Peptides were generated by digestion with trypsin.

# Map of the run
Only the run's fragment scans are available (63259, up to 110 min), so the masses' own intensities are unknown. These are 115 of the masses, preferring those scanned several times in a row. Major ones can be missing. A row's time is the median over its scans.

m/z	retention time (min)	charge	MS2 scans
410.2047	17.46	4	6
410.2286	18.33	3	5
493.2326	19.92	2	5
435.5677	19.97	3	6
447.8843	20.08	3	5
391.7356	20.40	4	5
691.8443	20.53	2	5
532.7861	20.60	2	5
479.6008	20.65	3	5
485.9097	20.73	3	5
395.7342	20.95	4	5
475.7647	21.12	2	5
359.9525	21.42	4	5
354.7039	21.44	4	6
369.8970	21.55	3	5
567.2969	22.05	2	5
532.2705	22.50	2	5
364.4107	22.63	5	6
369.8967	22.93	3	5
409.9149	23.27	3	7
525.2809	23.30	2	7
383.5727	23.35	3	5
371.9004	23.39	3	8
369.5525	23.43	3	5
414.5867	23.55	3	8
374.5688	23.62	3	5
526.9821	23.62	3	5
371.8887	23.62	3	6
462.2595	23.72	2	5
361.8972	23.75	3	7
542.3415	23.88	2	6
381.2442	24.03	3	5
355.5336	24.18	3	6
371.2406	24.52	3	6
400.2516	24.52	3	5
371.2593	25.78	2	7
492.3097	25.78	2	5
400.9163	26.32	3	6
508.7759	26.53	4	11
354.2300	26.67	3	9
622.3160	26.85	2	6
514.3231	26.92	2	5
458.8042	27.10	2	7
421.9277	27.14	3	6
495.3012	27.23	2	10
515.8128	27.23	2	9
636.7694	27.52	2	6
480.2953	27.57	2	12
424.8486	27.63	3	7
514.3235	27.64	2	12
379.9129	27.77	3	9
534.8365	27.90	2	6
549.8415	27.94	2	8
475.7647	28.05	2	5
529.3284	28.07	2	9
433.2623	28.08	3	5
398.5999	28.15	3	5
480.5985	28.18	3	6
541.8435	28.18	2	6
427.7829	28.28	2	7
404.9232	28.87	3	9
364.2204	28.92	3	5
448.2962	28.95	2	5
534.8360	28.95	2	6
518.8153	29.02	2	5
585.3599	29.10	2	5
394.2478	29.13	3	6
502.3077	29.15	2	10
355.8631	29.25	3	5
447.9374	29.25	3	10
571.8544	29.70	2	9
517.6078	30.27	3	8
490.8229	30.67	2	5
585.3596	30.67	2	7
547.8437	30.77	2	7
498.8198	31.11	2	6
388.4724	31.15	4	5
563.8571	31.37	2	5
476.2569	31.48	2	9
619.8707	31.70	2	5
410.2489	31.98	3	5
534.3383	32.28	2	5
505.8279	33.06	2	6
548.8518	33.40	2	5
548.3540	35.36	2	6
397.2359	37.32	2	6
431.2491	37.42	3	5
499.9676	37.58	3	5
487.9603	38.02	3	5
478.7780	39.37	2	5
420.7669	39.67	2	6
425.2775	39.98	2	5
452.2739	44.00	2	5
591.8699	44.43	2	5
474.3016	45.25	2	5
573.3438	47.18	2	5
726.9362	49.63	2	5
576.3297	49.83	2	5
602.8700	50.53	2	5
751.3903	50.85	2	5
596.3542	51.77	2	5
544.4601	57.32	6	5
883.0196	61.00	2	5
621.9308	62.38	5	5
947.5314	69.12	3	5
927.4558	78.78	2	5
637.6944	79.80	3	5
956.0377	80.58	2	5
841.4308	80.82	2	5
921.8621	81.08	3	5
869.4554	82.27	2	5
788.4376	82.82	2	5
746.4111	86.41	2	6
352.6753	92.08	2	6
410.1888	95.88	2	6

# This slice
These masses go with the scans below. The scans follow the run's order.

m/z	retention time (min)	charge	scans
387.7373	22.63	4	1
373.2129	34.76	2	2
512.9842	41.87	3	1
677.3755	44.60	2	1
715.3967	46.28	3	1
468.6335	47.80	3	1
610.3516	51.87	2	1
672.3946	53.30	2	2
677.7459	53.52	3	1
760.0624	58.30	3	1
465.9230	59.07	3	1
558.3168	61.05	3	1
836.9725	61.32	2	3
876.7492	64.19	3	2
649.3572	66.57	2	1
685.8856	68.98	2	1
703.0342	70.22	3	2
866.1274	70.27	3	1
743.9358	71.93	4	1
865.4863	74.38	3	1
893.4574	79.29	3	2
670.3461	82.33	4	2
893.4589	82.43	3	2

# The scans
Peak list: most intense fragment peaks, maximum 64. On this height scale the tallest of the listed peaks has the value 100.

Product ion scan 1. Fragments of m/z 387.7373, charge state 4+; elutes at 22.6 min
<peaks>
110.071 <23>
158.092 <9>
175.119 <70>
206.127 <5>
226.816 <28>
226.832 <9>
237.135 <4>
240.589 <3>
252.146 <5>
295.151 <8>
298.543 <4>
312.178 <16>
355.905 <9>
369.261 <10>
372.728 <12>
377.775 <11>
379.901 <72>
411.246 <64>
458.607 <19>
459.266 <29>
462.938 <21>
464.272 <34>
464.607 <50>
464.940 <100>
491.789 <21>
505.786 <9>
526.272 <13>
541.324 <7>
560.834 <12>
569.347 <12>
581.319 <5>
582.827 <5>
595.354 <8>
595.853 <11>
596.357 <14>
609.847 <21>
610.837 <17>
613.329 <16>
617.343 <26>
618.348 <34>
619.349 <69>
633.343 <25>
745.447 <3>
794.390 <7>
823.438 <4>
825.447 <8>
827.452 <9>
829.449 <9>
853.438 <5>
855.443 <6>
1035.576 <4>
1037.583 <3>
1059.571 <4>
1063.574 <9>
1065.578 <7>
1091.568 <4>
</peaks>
Ion assignments:
  110.07 immonium H
  158.09 y1-NH3
  175.12 y1
  206.13 y3++
  295.15 y2-NH3
  298.54 b2+++
  312.18 y2
  369.26 b1++
  379.90 b4+++
  411.25 y3
  458.61 b6+++
  526.27 y4
  560.83 b4-NH3++
  569.35 b4++
  794.39 y6-NH3
Peptide candidates:
1. (+304.21)-K(+304.21)REDVHR, 99%

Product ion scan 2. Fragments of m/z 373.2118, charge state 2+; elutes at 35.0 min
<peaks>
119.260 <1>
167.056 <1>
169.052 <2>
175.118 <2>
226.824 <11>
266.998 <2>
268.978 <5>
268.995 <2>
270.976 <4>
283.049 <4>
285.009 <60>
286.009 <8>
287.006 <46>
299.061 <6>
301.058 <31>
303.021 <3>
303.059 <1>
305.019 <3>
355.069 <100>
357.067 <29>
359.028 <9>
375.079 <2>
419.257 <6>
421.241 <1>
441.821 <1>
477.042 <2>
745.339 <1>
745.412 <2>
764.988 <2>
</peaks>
Ion assignments: none
Peptide candidates: no reliable match

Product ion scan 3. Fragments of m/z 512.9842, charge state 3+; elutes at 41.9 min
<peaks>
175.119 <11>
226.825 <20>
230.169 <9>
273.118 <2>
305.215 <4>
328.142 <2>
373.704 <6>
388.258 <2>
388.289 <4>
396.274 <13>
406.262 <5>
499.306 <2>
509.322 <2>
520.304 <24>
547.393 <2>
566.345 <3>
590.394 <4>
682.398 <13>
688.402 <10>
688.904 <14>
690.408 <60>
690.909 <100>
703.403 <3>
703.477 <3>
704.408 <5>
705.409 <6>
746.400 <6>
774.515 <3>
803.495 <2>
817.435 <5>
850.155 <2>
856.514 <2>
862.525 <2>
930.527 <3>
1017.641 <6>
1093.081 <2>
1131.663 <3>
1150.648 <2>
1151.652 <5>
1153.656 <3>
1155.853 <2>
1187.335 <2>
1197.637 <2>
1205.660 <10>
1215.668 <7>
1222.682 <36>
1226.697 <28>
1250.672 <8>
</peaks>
Ion assignments:
  175.12 y1
  305.22 intact tag
  396.27 y4++
  406.26 b1
  509.32 y6++
  520.30 b2
  566.35 y7++
  590.39 y2-NH3
  703.48 y3-NH3
  746.40 b4
  774.52 y4-NH3
  817.44 b5
  930.53 b6
  1017.64 y6
Peptide candidates:
1. (+304.21)-TNPEALK(+304.21)R, 99%

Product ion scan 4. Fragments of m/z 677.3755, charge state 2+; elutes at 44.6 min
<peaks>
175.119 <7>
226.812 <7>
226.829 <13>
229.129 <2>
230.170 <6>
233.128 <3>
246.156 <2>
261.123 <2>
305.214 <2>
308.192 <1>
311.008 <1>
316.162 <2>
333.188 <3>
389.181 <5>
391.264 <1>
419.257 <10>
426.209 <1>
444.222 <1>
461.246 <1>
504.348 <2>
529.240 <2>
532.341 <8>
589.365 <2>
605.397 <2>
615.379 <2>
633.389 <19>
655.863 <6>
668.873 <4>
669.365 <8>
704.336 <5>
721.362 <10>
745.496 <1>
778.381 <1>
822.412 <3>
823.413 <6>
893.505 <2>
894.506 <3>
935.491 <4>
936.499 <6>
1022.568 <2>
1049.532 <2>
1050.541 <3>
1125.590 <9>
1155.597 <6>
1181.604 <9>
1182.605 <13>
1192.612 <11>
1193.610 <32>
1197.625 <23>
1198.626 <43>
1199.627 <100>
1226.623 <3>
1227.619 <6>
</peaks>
Ion assignments:
  175.12 y1
  229.13 y2-NH3
  246.16 y2
  305.21 intact tag
  316.16 y3-NH3
  333.19 y3
  389.18 internal-PYQ
  391.26 a1
  419.26 b1
  444.22 y4-NH3
  461.25 y4
  504.35 a2
  532.34 b2
  605.40 a3
  615.38 b3-H2O
  633.39 b3
  704.34 y6-NH3
  721.36 y6
  822.41 y7
  893.51 b5
  935.49 y8
Peptide candidates:
1. (+304.21)-NLTPYQSAR, 99%

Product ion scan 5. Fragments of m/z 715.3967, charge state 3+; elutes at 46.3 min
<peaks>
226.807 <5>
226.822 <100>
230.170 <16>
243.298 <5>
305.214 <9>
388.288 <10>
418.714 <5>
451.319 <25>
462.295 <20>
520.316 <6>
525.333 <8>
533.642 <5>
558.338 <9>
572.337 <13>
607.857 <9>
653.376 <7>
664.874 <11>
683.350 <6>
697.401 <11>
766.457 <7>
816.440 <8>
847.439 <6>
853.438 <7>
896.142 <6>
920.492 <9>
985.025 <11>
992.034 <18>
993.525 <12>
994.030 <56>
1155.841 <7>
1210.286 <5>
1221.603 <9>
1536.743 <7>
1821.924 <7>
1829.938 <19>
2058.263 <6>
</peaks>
Ion assignments:
  305.21 intact tag
  451.32 y1
  462.30 b3++
  572.34 b5++
  607.86 b6++
  653.38 y3
  664.87 b7++
  816.44 y4
  847.44 b10++
  1221.60 y8
Peptide candidates:
1. (+304.21)-AK(+304.21)DGYANYSDK(+304.21), 99%

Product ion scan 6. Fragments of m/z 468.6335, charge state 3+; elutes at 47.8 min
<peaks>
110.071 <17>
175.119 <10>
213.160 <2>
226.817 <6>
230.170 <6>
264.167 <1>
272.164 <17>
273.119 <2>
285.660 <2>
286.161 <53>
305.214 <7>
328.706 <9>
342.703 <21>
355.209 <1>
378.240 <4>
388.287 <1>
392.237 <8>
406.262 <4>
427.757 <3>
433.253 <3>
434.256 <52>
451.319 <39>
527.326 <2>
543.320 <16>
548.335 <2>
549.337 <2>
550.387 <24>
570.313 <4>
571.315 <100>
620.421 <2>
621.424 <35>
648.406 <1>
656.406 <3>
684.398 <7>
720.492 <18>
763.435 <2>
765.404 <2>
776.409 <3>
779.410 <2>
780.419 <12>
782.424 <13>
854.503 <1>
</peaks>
Ion assignments:
  110.07 immonium H
  213.16 internal-IV
  286.16 b2++
  305.21 intact tag
  342.70 b3++
  392.24 b4++
  406.26 a1
  427.76 b5++
  434.26 b1
  451.32 y1
  543.32 a2
  550.39 y2
  571.32 b2
  621.42 y3
  656.41 a3
  684.40 b3
  720.49 y4
  854.50 b5
Peptide candidates:
1. (+304.21)-EHIVAVK(+304.21), 99%

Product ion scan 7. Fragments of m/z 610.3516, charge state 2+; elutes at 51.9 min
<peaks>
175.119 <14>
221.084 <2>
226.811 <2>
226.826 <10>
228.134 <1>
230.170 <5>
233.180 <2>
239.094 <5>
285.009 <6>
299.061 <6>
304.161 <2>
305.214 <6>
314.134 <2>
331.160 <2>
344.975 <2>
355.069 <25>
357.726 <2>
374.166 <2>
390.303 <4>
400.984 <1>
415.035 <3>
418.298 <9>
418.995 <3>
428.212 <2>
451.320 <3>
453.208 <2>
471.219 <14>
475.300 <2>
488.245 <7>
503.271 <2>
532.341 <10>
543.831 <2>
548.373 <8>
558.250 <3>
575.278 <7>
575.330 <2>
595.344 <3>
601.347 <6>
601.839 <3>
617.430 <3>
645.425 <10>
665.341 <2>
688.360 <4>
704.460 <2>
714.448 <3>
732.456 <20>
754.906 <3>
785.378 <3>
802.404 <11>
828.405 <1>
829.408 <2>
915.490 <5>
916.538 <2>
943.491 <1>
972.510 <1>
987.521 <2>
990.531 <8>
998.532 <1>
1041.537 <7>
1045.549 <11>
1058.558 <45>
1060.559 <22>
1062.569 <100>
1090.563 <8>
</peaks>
Ion assignments:
  175.12 y1
  304.16 y2
  305.21 intact tag
  314.13 internal-PSE
  374.17 y3-NH3
  390.30 a1
  418.30 b1
  471.22 y4-NH3
  488.25 y4
  532.34 b2
  558.25 y5-NH3
  575.28 y5
  601.35 prec-H2O++
  601.84 prec-NH3++
  617.43 a3
  645.43 b3
  688.36 y6
  704.46 a4
  714.45 b4-H2O
  732.46 b4
  785.38 y7-NH3
  802.40 y7
  916.54 b6
Peptide candidates:
1. (+304.21)-LNLSPSER, 99%

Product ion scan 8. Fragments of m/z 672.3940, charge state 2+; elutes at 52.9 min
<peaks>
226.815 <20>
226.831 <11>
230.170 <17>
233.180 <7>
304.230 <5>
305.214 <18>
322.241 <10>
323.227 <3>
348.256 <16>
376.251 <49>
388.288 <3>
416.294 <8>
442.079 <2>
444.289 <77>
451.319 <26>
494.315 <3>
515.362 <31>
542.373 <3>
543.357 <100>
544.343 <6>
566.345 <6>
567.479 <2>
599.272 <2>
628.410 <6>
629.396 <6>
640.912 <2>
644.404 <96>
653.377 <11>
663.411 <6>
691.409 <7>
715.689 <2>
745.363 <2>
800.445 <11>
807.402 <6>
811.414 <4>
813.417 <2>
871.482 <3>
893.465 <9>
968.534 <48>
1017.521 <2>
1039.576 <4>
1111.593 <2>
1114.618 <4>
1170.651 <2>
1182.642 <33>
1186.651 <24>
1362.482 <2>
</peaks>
Ion assignments:
  305.21 intact tag
  348.26 a1
  376.25 b1
  451.32 y1
  544.34 b3
  566.35 y2
  653.38 y3
  663.41 a4
  691.41 b4
  800.45 y4
  871.48 y5
  893.47 b6
  968.53 y6
Peptide candidates:
1. (+304.21)-APAFSDK(+304.21), 99%

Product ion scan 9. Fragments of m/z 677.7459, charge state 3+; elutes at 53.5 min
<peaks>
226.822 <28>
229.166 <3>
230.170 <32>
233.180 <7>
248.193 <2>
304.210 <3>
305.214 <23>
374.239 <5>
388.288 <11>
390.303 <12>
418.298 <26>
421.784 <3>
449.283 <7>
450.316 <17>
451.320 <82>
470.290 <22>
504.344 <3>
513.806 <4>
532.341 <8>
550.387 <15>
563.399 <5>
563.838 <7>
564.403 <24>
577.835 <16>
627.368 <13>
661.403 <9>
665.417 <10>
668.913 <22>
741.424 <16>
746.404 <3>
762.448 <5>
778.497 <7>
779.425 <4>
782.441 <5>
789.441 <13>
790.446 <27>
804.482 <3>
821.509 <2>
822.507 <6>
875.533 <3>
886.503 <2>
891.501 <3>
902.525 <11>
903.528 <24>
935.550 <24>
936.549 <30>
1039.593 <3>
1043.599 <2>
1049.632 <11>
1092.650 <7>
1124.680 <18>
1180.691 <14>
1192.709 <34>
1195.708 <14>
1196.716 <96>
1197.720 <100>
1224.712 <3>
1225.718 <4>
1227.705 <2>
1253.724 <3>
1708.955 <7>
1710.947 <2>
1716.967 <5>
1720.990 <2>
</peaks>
Ion assignments:
  305.21 intact tag
  451.32 y1
  470.29 b3++
  513.81 b4++
  550.39 y2
  577.84 b5++
  627.37 b6++
  665.42 y3
  741.42 b8++
  778.50 y4
  782.44 b9-NH3++
  1092.65 y7
  1253.72 b6
Peptide candidates:
1. (+304.21)-K(+304.21)SN(+0.98)SQVIDVK(+304.21), 98%

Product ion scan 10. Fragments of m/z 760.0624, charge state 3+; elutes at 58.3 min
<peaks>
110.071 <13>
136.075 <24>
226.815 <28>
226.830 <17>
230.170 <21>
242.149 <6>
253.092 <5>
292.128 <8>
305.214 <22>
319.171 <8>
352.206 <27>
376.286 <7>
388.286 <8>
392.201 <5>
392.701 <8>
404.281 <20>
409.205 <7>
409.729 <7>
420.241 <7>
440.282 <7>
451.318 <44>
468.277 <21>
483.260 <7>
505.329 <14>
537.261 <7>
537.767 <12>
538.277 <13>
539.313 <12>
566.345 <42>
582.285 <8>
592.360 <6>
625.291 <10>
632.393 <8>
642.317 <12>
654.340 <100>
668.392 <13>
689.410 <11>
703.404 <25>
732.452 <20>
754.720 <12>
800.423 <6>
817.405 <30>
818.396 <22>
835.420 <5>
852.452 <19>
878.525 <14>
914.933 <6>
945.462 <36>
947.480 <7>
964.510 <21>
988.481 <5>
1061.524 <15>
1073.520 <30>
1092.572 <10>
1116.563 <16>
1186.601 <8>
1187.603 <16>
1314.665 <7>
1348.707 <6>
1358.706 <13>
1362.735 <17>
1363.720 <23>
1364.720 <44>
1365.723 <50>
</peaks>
Ion assignments:
  110.07 immonium H
  136.08 immonium Y
  242.15 internal-QI
  253.09 internal-HD
  292.13 internal-YQ
  305.21 intact tag
  352.21 y3++
  440.28 a1
  451.32 y1
  468.28 b1
  538.28 y6-NH3++
  539.31 b2
  566.35 y2
  654.34 b3
  703.40 y3
  800.42 y4-NH3
  817.41 b4
  945.46 b5
  947.48 y5-NH3
  964.51 y5
  1073.52 b6
  1092.57 y6
  1186.60 b7
  1314.67 b8
Peptide candidates:
1. (+304.21)-YADYQQIQFNHDK(+304.21), 99%

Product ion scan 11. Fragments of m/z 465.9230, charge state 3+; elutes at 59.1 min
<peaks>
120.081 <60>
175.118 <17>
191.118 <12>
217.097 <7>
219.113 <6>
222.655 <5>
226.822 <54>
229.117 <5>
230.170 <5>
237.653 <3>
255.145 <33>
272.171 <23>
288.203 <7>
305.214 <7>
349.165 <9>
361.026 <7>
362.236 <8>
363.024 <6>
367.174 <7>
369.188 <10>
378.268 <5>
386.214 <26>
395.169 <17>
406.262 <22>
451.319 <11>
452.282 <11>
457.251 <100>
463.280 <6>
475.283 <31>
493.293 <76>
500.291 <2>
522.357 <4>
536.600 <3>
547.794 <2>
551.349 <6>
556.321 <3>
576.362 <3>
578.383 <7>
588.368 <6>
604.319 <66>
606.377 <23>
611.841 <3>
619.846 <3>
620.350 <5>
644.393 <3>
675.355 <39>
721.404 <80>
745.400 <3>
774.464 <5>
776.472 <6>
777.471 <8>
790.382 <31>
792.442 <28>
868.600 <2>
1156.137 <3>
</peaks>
Ion assignments:
  120.08 immonium F
  175.12 y1
  191.12 internal-AF-CO
  219.11 internal-AF
  229.12 internal-LD
  255.15 y2-NH3
  272.17 y2
  305.21 intact tag
  369.19 y3-NH3
  378.27 a1
  386.21 y3
  406.26 b1
  457.25 y4
  475.28 b2-H2O
  493.29 b2
  578.38 a3
  588.37 b3-H2O
  604.32 y5
  606.38 b3
  675.36 y6
  721.40 b4
  790.38 y7
  792.44 b5
Peptide candidates:
1. (+304.21)-TSLDAFANPR, 99%

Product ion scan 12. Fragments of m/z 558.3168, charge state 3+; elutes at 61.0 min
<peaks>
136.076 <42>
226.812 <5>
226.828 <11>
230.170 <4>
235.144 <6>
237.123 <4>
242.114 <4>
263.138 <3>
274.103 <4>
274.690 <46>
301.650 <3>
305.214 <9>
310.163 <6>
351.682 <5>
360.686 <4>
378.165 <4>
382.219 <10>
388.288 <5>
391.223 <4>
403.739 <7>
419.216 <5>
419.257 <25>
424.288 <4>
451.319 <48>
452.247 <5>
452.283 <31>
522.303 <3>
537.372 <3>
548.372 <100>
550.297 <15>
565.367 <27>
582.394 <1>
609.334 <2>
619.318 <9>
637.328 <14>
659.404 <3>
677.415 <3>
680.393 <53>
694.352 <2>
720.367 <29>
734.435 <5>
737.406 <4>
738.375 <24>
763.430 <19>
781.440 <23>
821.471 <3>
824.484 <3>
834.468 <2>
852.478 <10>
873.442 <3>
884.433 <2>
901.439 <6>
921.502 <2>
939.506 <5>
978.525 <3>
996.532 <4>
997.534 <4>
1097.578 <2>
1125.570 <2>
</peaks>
Ion assignments:
  274.10 internal-SGE
  274.69 y2++
  305.21 intact tag
  424.29 a1
  451.32 y1
  452.28 b1
  537.37 a2
  548.37 y2
  565.37 b2
  659.40 y3-H2O
  677.42 y3
  680.39 b3
  734.44 y4
  763.43 b4-H2O
  781.44 b4
  821.47 y5
  824.48 a5
  834.47 b5-H2O
  852.48 b5
  921.50 b6-H2O
  939.51 b6
  978.53 b7-H2O
  996.53 b7
  997.53 b7 13C
  1097.58 a8
  1125.57 b8
Peptide candidates:
1. (+304.21)-FIDTASGEPK(+304.21), 99%

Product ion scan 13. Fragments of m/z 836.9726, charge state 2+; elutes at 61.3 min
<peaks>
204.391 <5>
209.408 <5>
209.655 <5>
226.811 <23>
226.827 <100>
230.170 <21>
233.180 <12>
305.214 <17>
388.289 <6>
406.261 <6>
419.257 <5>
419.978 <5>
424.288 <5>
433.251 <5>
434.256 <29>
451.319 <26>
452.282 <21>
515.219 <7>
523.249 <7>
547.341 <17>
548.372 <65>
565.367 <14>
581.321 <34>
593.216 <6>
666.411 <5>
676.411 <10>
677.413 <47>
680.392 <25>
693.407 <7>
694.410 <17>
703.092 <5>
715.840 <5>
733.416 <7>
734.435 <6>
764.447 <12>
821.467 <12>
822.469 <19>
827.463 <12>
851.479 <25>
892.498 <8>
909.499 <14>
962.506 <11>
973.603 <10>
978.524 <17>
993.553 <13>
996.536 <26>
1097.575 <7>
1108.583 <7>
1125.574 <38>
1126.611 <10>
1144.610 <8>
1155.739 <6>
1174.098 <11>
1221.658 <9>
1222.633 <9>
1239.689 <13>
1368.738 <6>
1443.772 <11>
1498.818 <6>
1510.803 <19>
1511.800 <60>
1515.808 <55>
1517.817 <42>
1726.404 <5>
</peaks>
Same neutral mass as scan 12, at another charge and at about the same time. Recurring here: that scan's b3, b7, b8, y1, y2, y3, y4 and y5.
Ion assignments:
  305.21 intact tag
  424.29 a1
  451.32 y1
  452.28 b1
  548.37 y2
  565.37 b2
  677.41 y3
  680.39 b3
  734.44 y4
  821.47 y5
  892.50 y6
  978.52 b7-H2O
  993.55 y7
  996.54 b7
  1097.58 a8
  1108.58 y8
  1125.57 b8
  1221.66 y9
  1222.63 b9
Peptide candidates:
1. (+304.21)-FIDTASGEPK(+304.21), 99%

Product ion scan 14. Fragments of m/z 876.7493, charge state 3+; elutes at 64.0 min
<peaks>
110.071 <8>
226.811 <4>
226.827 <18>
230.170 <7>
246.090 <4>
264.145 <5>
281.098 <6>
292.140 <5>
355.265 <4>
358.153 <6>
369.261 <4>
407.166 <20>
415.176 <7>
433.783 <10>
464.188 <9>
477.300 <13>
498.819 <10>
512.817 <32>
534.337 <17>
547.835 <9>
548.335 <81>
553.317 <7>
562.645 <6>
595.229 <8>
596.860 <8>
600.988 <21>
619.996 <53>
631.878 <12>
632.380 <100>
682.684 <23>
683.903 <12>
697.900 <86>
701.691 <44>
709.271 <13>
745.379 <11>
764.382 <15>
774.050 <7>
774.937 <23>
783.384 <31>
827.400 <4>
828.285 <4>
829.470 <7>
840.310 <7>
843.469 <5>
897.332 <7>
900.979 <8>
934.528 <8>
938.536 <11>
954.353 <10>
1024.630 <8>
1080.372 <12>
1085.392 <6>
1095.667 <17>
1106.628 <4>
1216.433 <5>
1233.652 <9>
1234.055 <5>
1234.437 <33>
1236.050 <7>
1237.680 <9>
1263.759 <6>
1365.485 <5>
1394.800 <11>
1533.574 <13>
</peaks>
Ion assignments:
  110.07 immonium H
  246.09 internal-GMG
  281.10 y2
  292.14 internal-PGH
  369.26 b1++
  407.17 internal-PGHD
  433.78 b2++
  464.19 internal-PGHDG
  477.30 b3++
  512.82 b4++
  548.34 b5++
  595.23 internal-PGHDGM
  596.86 b6++
  632.38 b7++
  697.90 b8++
  774.94 b10++
  828.29 y9
  843.47 b11++
  900.98 b12++
  1024.63 b4
  1080.37 y11
  1095.67 b5
  1216.43 y13-H2O
  1234.44 y13
  1263.76 b7
  1365.49 y14
  1394.80 b8
  1533.57 y16
Peptide candidates:
1. (+304.21)-K(+304.21)ESAAPAMPGHDGMGGMGGMM, 99%

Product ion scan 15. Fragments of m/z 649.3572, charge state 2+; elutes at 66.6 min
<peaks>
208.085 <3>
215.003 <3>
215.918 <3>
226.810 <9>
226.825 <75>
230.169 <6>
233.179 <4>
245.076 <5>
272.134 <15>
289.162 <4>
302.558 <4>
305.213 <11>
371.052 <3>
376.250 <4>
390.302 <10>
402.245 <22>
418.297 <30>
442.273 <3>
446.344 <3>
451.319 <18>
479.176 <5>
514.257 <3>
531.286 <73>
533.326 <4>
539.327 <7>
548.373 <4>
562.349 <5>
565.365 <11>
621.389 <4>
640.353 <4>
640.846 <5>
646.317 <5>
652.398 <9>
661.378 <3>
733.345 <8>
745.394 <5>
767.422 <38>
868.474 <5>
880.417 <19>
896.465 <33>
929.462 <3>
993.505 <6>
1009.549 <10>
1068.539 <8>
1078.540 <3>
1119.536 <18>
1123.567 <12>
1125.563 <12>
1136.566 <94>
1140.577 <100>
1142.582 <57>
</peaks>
Ion assignments:
  272.13 y2-NH3
  289.16 y2
  305.21 intact tag
  390.30 a1
  402.25 y3
  418.30 b1
  479.18 internal-FSDE
  514.26 y4-NH3
  531.29 y4
  565.37 b2
  640.35 prec-H2O++
  640.85 prec-NH3++
  646.32 y5
  652.40 b3
  733.35 y6
  767.42 b4
  868.47 a5
  880.42 y7
  896.47 b5
  1009.55 b6
Peptide candidates:
1. (+304.21)-LFSDELNR, 99%

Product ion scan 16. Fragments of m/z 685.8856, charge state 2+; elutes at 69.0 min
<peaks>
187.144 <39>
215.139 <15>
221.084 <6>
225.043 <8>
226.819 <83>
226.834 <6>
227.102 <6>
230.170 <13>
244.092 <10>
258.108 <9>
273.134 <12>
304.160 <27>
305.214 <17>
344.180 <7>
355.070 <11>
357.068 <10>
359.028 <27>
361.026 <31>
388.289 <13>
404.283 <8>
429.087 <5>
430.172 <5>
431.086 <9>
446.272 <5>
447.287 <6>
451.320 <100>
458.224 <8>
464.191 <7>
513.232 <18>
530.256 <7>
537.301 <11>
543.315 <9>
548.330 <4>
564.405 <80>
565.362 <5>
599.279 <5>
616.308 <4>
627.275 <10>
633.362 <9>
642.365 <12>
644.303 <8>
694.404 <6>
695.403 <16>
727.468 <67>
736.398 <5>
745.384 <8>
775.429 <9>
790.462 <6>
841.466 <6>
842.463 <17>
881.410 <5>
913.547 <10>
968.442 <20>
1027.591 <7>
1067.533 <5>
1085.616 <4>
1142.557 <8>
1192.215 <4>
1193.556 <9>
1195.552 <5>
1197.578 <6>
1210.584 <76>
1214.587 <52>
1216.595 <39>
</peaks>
Ion assignments:
  187.14 a2
  215.14 b2
  305.21 intact tag
  344.18 b3
  430.17 internal-ENW
  451.32 y1
  458.22 b4
  464.19 internal-NWY
  564.41 y2
  616.31 a5
  627.28 b5-NH3
  644.30 b5
  727.47 y3
  913.55 y4
  1027.59 y5
Peptide candidates:
1. TIENWYLK(+304.21), 99%

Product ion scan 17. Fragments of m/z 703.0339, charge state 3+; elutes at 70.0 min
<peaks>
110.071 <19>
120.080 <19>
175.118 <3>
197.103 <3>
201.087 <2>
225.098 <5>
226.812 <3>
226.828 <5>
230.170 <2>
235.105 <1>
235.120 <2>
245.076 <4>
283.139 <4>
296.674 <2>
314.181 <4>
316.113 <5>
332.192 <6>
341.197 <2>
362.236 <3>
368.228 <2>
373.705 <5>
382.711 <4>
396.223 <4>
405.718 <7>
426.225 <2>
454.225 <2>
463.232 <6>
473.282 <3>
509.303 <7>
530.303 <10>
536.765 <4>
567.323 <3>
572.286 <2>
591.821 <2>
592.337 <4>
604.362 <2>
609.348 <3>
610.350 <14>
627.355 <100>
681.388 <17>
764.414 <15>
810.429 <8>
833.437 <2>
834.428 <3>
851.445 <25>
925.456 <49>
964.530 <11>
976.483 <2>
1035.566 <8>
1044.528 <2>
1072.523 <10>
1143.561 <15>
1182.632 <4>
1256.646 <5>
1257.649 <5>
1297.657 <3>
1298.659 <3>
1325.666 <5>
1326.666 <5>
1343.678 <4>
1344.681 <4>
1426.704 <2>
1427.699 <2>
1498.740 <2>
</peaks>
Ion assignments:
  110.07 immonium H
  120.08 immonium F
  175.12 y1
  197.10 internal-SH-CO
  201.09 internal-AE
  225.10 internal-SH
  235.12 internal-HP
  245.08 internal-ED
  283.14 internal-PGGA
  314.18 y7++
  316.11 internal-AED
  362.24 b1
  382.71 y8++
  396.22 internal-PGGAL
  426.23 y9++
  473.28 y5
  509.30 b2
  530.30 y6
  591.82 y12++
  592.34 b3-H2O
  610.35 b3
  627.36 y7
  681.39 b4
  764.41 y8
  810.43 b5
  833.44 y9-H2O
  851.45 y9
  925.46 b6
  964.53 y10
  1035.57 y11
  1044.53 a7
  1072.52 b7
  1143.56 b8
  1182.63 y12
  1256.65 b9
  1257.65 b9 13C
  1297.66 y13
  1298.66 y13 13C
  1325.67 b10-H2O
  1326.67 b10-H2O 13C
  1343.68 b10
  1344.68 b10 13C
  1426.70 y14
  1427.70 y14 13C
Peptide candidates:
1. (+304.21)-GFTAEDFALSHPGGALGR, 99%

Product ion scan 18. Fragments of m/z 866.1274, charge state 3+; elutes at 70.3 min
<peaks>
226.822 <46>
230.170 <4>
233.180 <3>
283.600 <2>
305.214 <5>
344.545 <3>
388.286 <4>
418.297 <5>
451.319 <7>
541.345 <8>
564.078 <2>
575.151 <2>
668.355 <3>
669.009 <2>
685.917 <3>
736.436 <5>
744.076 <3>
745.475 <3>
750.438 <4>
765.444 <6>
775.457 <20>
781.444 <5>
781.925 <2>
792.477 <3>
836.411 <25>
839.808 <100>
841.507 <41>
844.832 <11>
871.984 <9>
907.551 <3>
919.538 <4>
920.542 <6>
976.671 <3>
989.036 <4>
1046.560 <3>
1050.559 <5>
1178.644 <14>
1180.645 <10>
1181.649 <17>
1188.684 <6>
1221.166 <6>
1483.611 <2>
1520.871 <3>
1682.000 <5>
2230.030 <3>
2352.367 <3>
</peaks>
Ion assignments: none
Peptide candidates: no peptide assigned

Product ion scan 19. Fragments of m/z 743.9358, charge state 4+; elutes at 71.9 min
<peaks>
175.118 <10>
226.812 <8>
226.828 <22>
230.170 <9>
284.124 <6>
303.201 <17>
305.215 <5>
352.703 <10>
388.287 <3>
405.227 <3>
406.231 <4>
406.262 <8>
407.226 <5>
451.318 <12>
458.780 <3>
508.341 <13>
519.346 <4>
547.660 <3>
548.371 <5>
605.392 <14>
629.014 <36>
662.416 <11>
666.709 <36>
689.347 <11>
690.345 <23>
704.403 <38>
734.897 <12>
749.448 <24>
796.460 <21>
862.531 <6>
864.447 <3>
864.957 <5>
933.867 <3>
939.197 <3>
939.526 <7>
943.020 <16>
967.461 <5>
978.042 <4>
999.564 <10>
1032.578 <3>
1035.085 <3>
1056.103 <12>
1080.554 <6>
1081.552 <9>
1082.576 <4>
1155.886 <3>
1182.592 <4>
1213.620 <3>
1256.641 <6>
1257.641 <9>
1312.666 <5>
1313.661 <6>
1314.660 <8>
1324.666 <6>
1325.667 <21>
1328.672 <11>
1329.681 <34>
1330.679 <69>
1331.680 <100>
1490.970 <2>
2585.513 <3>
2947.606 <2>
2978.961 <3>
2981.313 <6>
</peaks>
Ion assignments:
  303.20 y3++
  305.22 intact tag
  352.70 b3++
  451.32 y1
  458.78 b5++
  508.34 y2
  547.66 b8+++
  605.39 y3
  629.01 b10+++
  662.42 y4
  666.71 b11+++
  704.40 b3
  749.45 y5
  862.53 y6
  943.02 b10++
  999.56 b11++
  1056.10 b12++
Peptide candidates:
1. (+304.21)-RQDLVYEK(+304.21)EDLLISGPGK(+304.21), 99%

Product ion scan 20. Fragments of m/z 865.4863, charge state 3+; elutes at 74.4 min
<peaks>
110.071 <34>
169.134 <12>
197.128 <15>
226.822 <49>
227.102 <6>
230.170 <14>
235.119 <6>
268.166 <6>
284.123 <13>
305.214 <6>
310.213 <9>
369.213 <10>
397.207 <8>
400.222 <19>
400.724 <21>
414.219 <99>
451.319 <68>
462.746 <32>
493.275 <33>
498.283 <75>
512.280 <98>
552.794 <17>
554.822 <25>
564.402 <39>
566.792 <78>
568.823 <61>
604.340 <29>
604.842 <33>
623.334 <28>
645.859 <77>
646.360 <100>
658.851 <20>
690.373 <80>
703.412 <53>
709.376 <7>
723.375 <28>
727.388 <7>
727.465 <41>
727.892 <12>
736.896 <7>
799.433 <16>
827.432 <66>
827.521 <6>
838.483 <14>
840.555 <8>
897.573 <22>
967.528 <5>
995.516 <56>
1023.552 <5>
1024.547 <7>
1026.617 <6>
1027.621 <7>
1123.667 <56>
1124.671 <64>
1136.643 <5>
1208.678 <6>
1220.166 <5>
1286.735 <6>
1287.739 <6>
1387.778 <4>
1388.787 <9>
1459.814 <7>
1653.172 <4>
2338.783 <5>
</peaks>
Ion assignments:
  110.07 immonium H
  169.13 internal-PV-CO
  197.13 internal-PV
  227.10 internal-PE
  235.12 internal-HP
  284.12 internal-PEG
  305.21 intact tag
  310.21 internal-PVI
  397.21 internal-PEGL
  414.22 b5++
  451.32 y1
  462.75 b6++
  512.28 b7++
  564.40 y2
  568.82 b8++
  604.34 b9++
  604.84 b9++ 13C
  645.86 b10-H2O++
  646.36 b10-H2O++ 13C
  690.37 b4
  727.39 b11-H2O++
  727.47 y3
  727.89 b11-H2O++ 13C
  799.43 a5
  827.43 b5
  840.56 y4
  897.57 y5
  1023.55 b7
  1026.62 y6
  1027.62 y6 13C
  1123.67 y7
  1124.67 y7 13C
  1136.64 b8
  1286.74 y8
  1287.74 y8 13C
  1387.78 y9
Peptide candidates:
1. (+304.21)-QAADHPVIATYPEGLYLK(+304.21), 99%

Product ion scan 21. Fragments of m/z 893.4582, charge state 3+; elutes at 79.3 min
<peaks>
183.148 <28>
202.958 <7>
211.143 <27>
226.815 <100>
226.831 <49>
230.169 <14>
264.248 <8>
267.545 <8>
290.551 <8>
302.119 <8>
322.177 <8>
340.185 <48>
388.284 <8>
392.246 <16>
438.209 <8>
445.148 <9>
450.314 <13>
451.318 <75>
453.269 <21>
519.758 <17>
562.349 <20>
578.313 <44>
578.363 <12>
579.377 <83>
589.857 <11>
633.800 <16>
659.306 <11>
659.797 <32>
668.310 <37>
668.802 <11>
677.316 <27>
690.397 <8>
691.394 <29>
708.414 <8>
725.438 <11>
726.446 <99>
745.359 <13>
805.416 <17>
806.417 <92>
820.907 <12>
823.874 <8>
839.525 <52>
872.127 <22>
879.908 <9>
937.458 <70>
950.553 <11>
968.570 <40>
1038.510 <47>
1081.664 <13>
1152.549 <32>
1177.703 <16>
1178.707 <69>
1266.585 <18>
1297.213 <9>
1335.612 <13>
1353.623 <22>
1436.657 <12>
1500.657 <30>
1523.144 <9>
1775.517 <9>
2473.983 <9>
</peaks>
Ion assignments:
  183.15 internal-PI-CO
  211.14 internal-PI
  322.18 internal-PIE-H2O
  340.19 internal-PIE
  392.25 b1
  451.32 y1
  453.27 internal-PIEL
  562.35 y2-NH3
  578.31 b3
  579.38 y2
  589.86 y7++
  691.39 b4
  726.45 y3
  806.42 b5
  839.53 y4
  872.13 prec-CH4SO+++
  937.46 b6
  950.55 y5-H2O
  968.57 y5
  1038.51 b7
  1081.66 y6
  1152.55 b8
  1178.71 y7
  1266.59 b9
  1335.61 b10-H2O
  1353.62 b10
  1436.66 b11-CH4SO
  1500.66 b11
Peptide candidates:
1. (+304.21)-SGEIDMTNNSM(+15.99)PIELFQK(+304.21), 99%

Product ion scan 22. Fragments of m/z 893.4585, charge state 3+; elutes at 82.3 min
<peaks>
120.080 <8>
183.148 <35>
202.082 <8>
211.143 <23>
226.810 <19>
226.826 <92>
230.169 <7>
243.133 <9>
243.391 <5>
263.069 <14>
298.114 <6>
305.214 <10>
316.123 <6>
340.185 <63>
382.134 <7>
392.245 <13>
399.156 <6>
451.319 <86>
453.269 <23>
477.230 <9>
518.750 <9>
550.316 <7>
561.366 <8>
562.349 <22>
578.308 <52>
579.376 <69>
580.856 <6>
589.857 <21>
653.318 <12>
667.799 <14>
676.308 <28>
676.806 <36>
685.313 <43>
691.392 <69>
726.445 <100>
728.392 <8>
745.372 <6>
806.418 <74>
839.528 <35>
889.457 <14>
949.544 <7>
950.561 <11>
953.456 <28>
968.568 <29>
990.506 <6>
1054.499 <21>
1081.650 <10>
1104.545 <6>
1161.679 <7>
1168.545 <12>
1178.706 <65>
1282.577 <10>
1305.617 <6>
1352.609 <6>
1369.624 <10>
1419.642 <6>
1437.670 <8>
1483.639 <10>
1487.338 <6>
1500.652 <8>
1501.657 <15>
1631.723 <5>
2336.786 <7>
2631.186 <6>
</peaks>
Same precursor as scan 21, but 3 min later. A modification may sit on another residue here, which would move the fragments between the two sites. The peaks in common include scan 21's y1, y2, y3, y4, y5, y6, y7 and y7++.
Ion assignments:
  120.08 immonium F
  183.15 internal-PI-CO
  202.08 internal-NS
  211.14 internal-PI
  243.13 internal-EI
  263.07 internal-DM(+15.99)
  298.11 internal-NNS-H2O
  305.21 intact tag
  316.12 internal-NNS
  340.19 internal-PIE
  392.25 b1
  451.32 y1
  453.27 internal-PIEL
  550.32 a3
  561.37 y2-H2O
  562.35 y2-NH3
  578.31 b3
  579.38 y2
  580.86 y7-H2O++
  589.86 y7++
  691.39 b4
  726.45 y3
  728.39 internal-PIELFQ
  806.42 b5
  839.53 y4
  889.46 b6-CH4SO
  950.56 y5-H2O
  953.46 b6
  968.57 y5
  990.51 b7-CH4SO
  1054.50 b7
  1081.65 y6
  1104.55 b8-CH4SO
  1161.68 y7-NH3
  1168.55 b8
  1178.71 y7
  1282.58 b9
  1305.62 b10-CH4SO
  1369.62 b10
  1483.64 b11-NH3
  1500.65 b11
  1501.66 b11 13C
Peptide candidates:
1. (+304.21)-SGEIDM(+15.99)TNNSMPIELFQK(+304.21), 99%

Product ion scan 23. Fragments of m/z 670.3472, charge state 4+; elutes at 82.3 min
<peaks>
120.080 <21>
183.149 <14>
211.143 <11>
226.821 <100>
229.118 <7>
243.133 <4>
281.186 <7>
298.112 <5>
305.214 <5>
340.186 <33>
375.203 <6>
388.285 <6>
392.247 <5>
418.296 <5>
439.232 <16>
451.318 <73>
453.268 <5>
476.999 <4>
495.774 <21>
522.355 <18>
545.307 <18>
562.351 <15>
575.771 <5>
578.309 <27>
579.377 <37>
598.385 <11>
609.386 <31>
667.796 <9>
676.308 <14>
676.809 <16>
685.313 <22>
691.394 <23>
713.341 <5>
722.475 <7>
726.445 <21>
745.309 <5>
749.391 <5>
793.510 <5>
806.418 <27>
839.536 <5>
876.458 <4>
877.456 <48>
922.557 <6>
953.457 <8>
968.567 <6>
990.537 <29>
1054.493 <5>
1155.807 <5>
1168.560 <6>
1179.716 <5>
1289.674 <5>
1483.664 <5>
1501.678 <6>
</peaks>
Same neutral mass as scan 22, at another charge and at about the same time. The peaks in common include that scan's b6, b7, b8, y1, y2, y3, y4 and y5.
Ion assignments:
  120.08 immonium F
  305.21 intact tag
  340.19 internal-PIE
  392.25 b1
  451.32 y1
  453.27 internal-PIEL
  562.35 y2-NH3
  578.31 b3
  579.38 y2
  691.39 b4
  726.45 y3
  806.42 b5
  839.54 y4
  953.46 b6
  968.57 y5
  1054.49 b7
  1168.56 b8
Peptide candidates:
1. (+304.21)-SGEIDM(+15.99)TNNSMPIELFQK(+304.21), 99%

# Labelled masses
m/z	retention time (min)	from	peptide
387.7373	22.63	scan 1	(+304.21)-K(+304.21)REDVHR
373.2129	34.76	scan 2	unknown
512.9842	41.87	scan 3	(+304.21)-TNPEALK(+304.21)R
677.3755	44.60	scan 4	(+304.21)-NLTPYQSAR
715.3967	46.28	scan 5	(+304.21)-AK(+304.21)DGYANYSDK(+304.21)
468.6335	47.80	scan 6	(+304.21)-EHIVAVK(+304.21)
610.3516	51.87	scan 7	(+304.21)-LNLSPSER
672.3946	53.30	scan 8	(+304.21)-APAFSDK(+304.21)
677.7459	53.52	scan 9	(+304.21)-K(+304.21)SN(+0.98)SQVIDVK(+304.21)
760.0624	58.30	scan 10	(+304.21)-YADYQQIQFNHDK(+304.21)
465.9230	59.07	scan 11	(+304.21)-TSLDAFANPR
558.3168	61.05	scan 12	(+304.21)-FIDTASGEPK(+304.21)
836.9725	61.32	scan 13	(+304.21)-FIDTASGEPK(+304.21)
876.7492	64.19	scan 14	(+304.21)-K(+304.21)ESAAPAMPGHDGMGGMGGMM
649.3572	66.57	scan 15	(+304.21)-LFSDELNR
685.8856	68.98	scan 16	TIENWYLK(+304.21)
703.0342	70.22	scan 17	(+304.21)-GFTAEDFALSHPGGALGR
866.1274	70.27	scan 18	unknown
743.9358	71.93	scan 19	(+304.21)-RQDLVYEK(+304.21)EDLLISGPGK(+304.21)
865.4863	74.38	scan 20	(+304.21)-QAADHPVIATYPEGLYLK(+304.21)
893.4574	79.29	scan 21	(+304.21)-SGEIDMTNNSM(+15.99)PIELFQK(+304.21)
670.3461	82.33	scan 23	(+304.21)-SGEIDM(+15.99)TNNSMPIELFQK(+304.21)
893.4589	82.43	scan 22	(+304.21)-SGEIDM(+15.99)TNNSMPIELFQK(+304.21)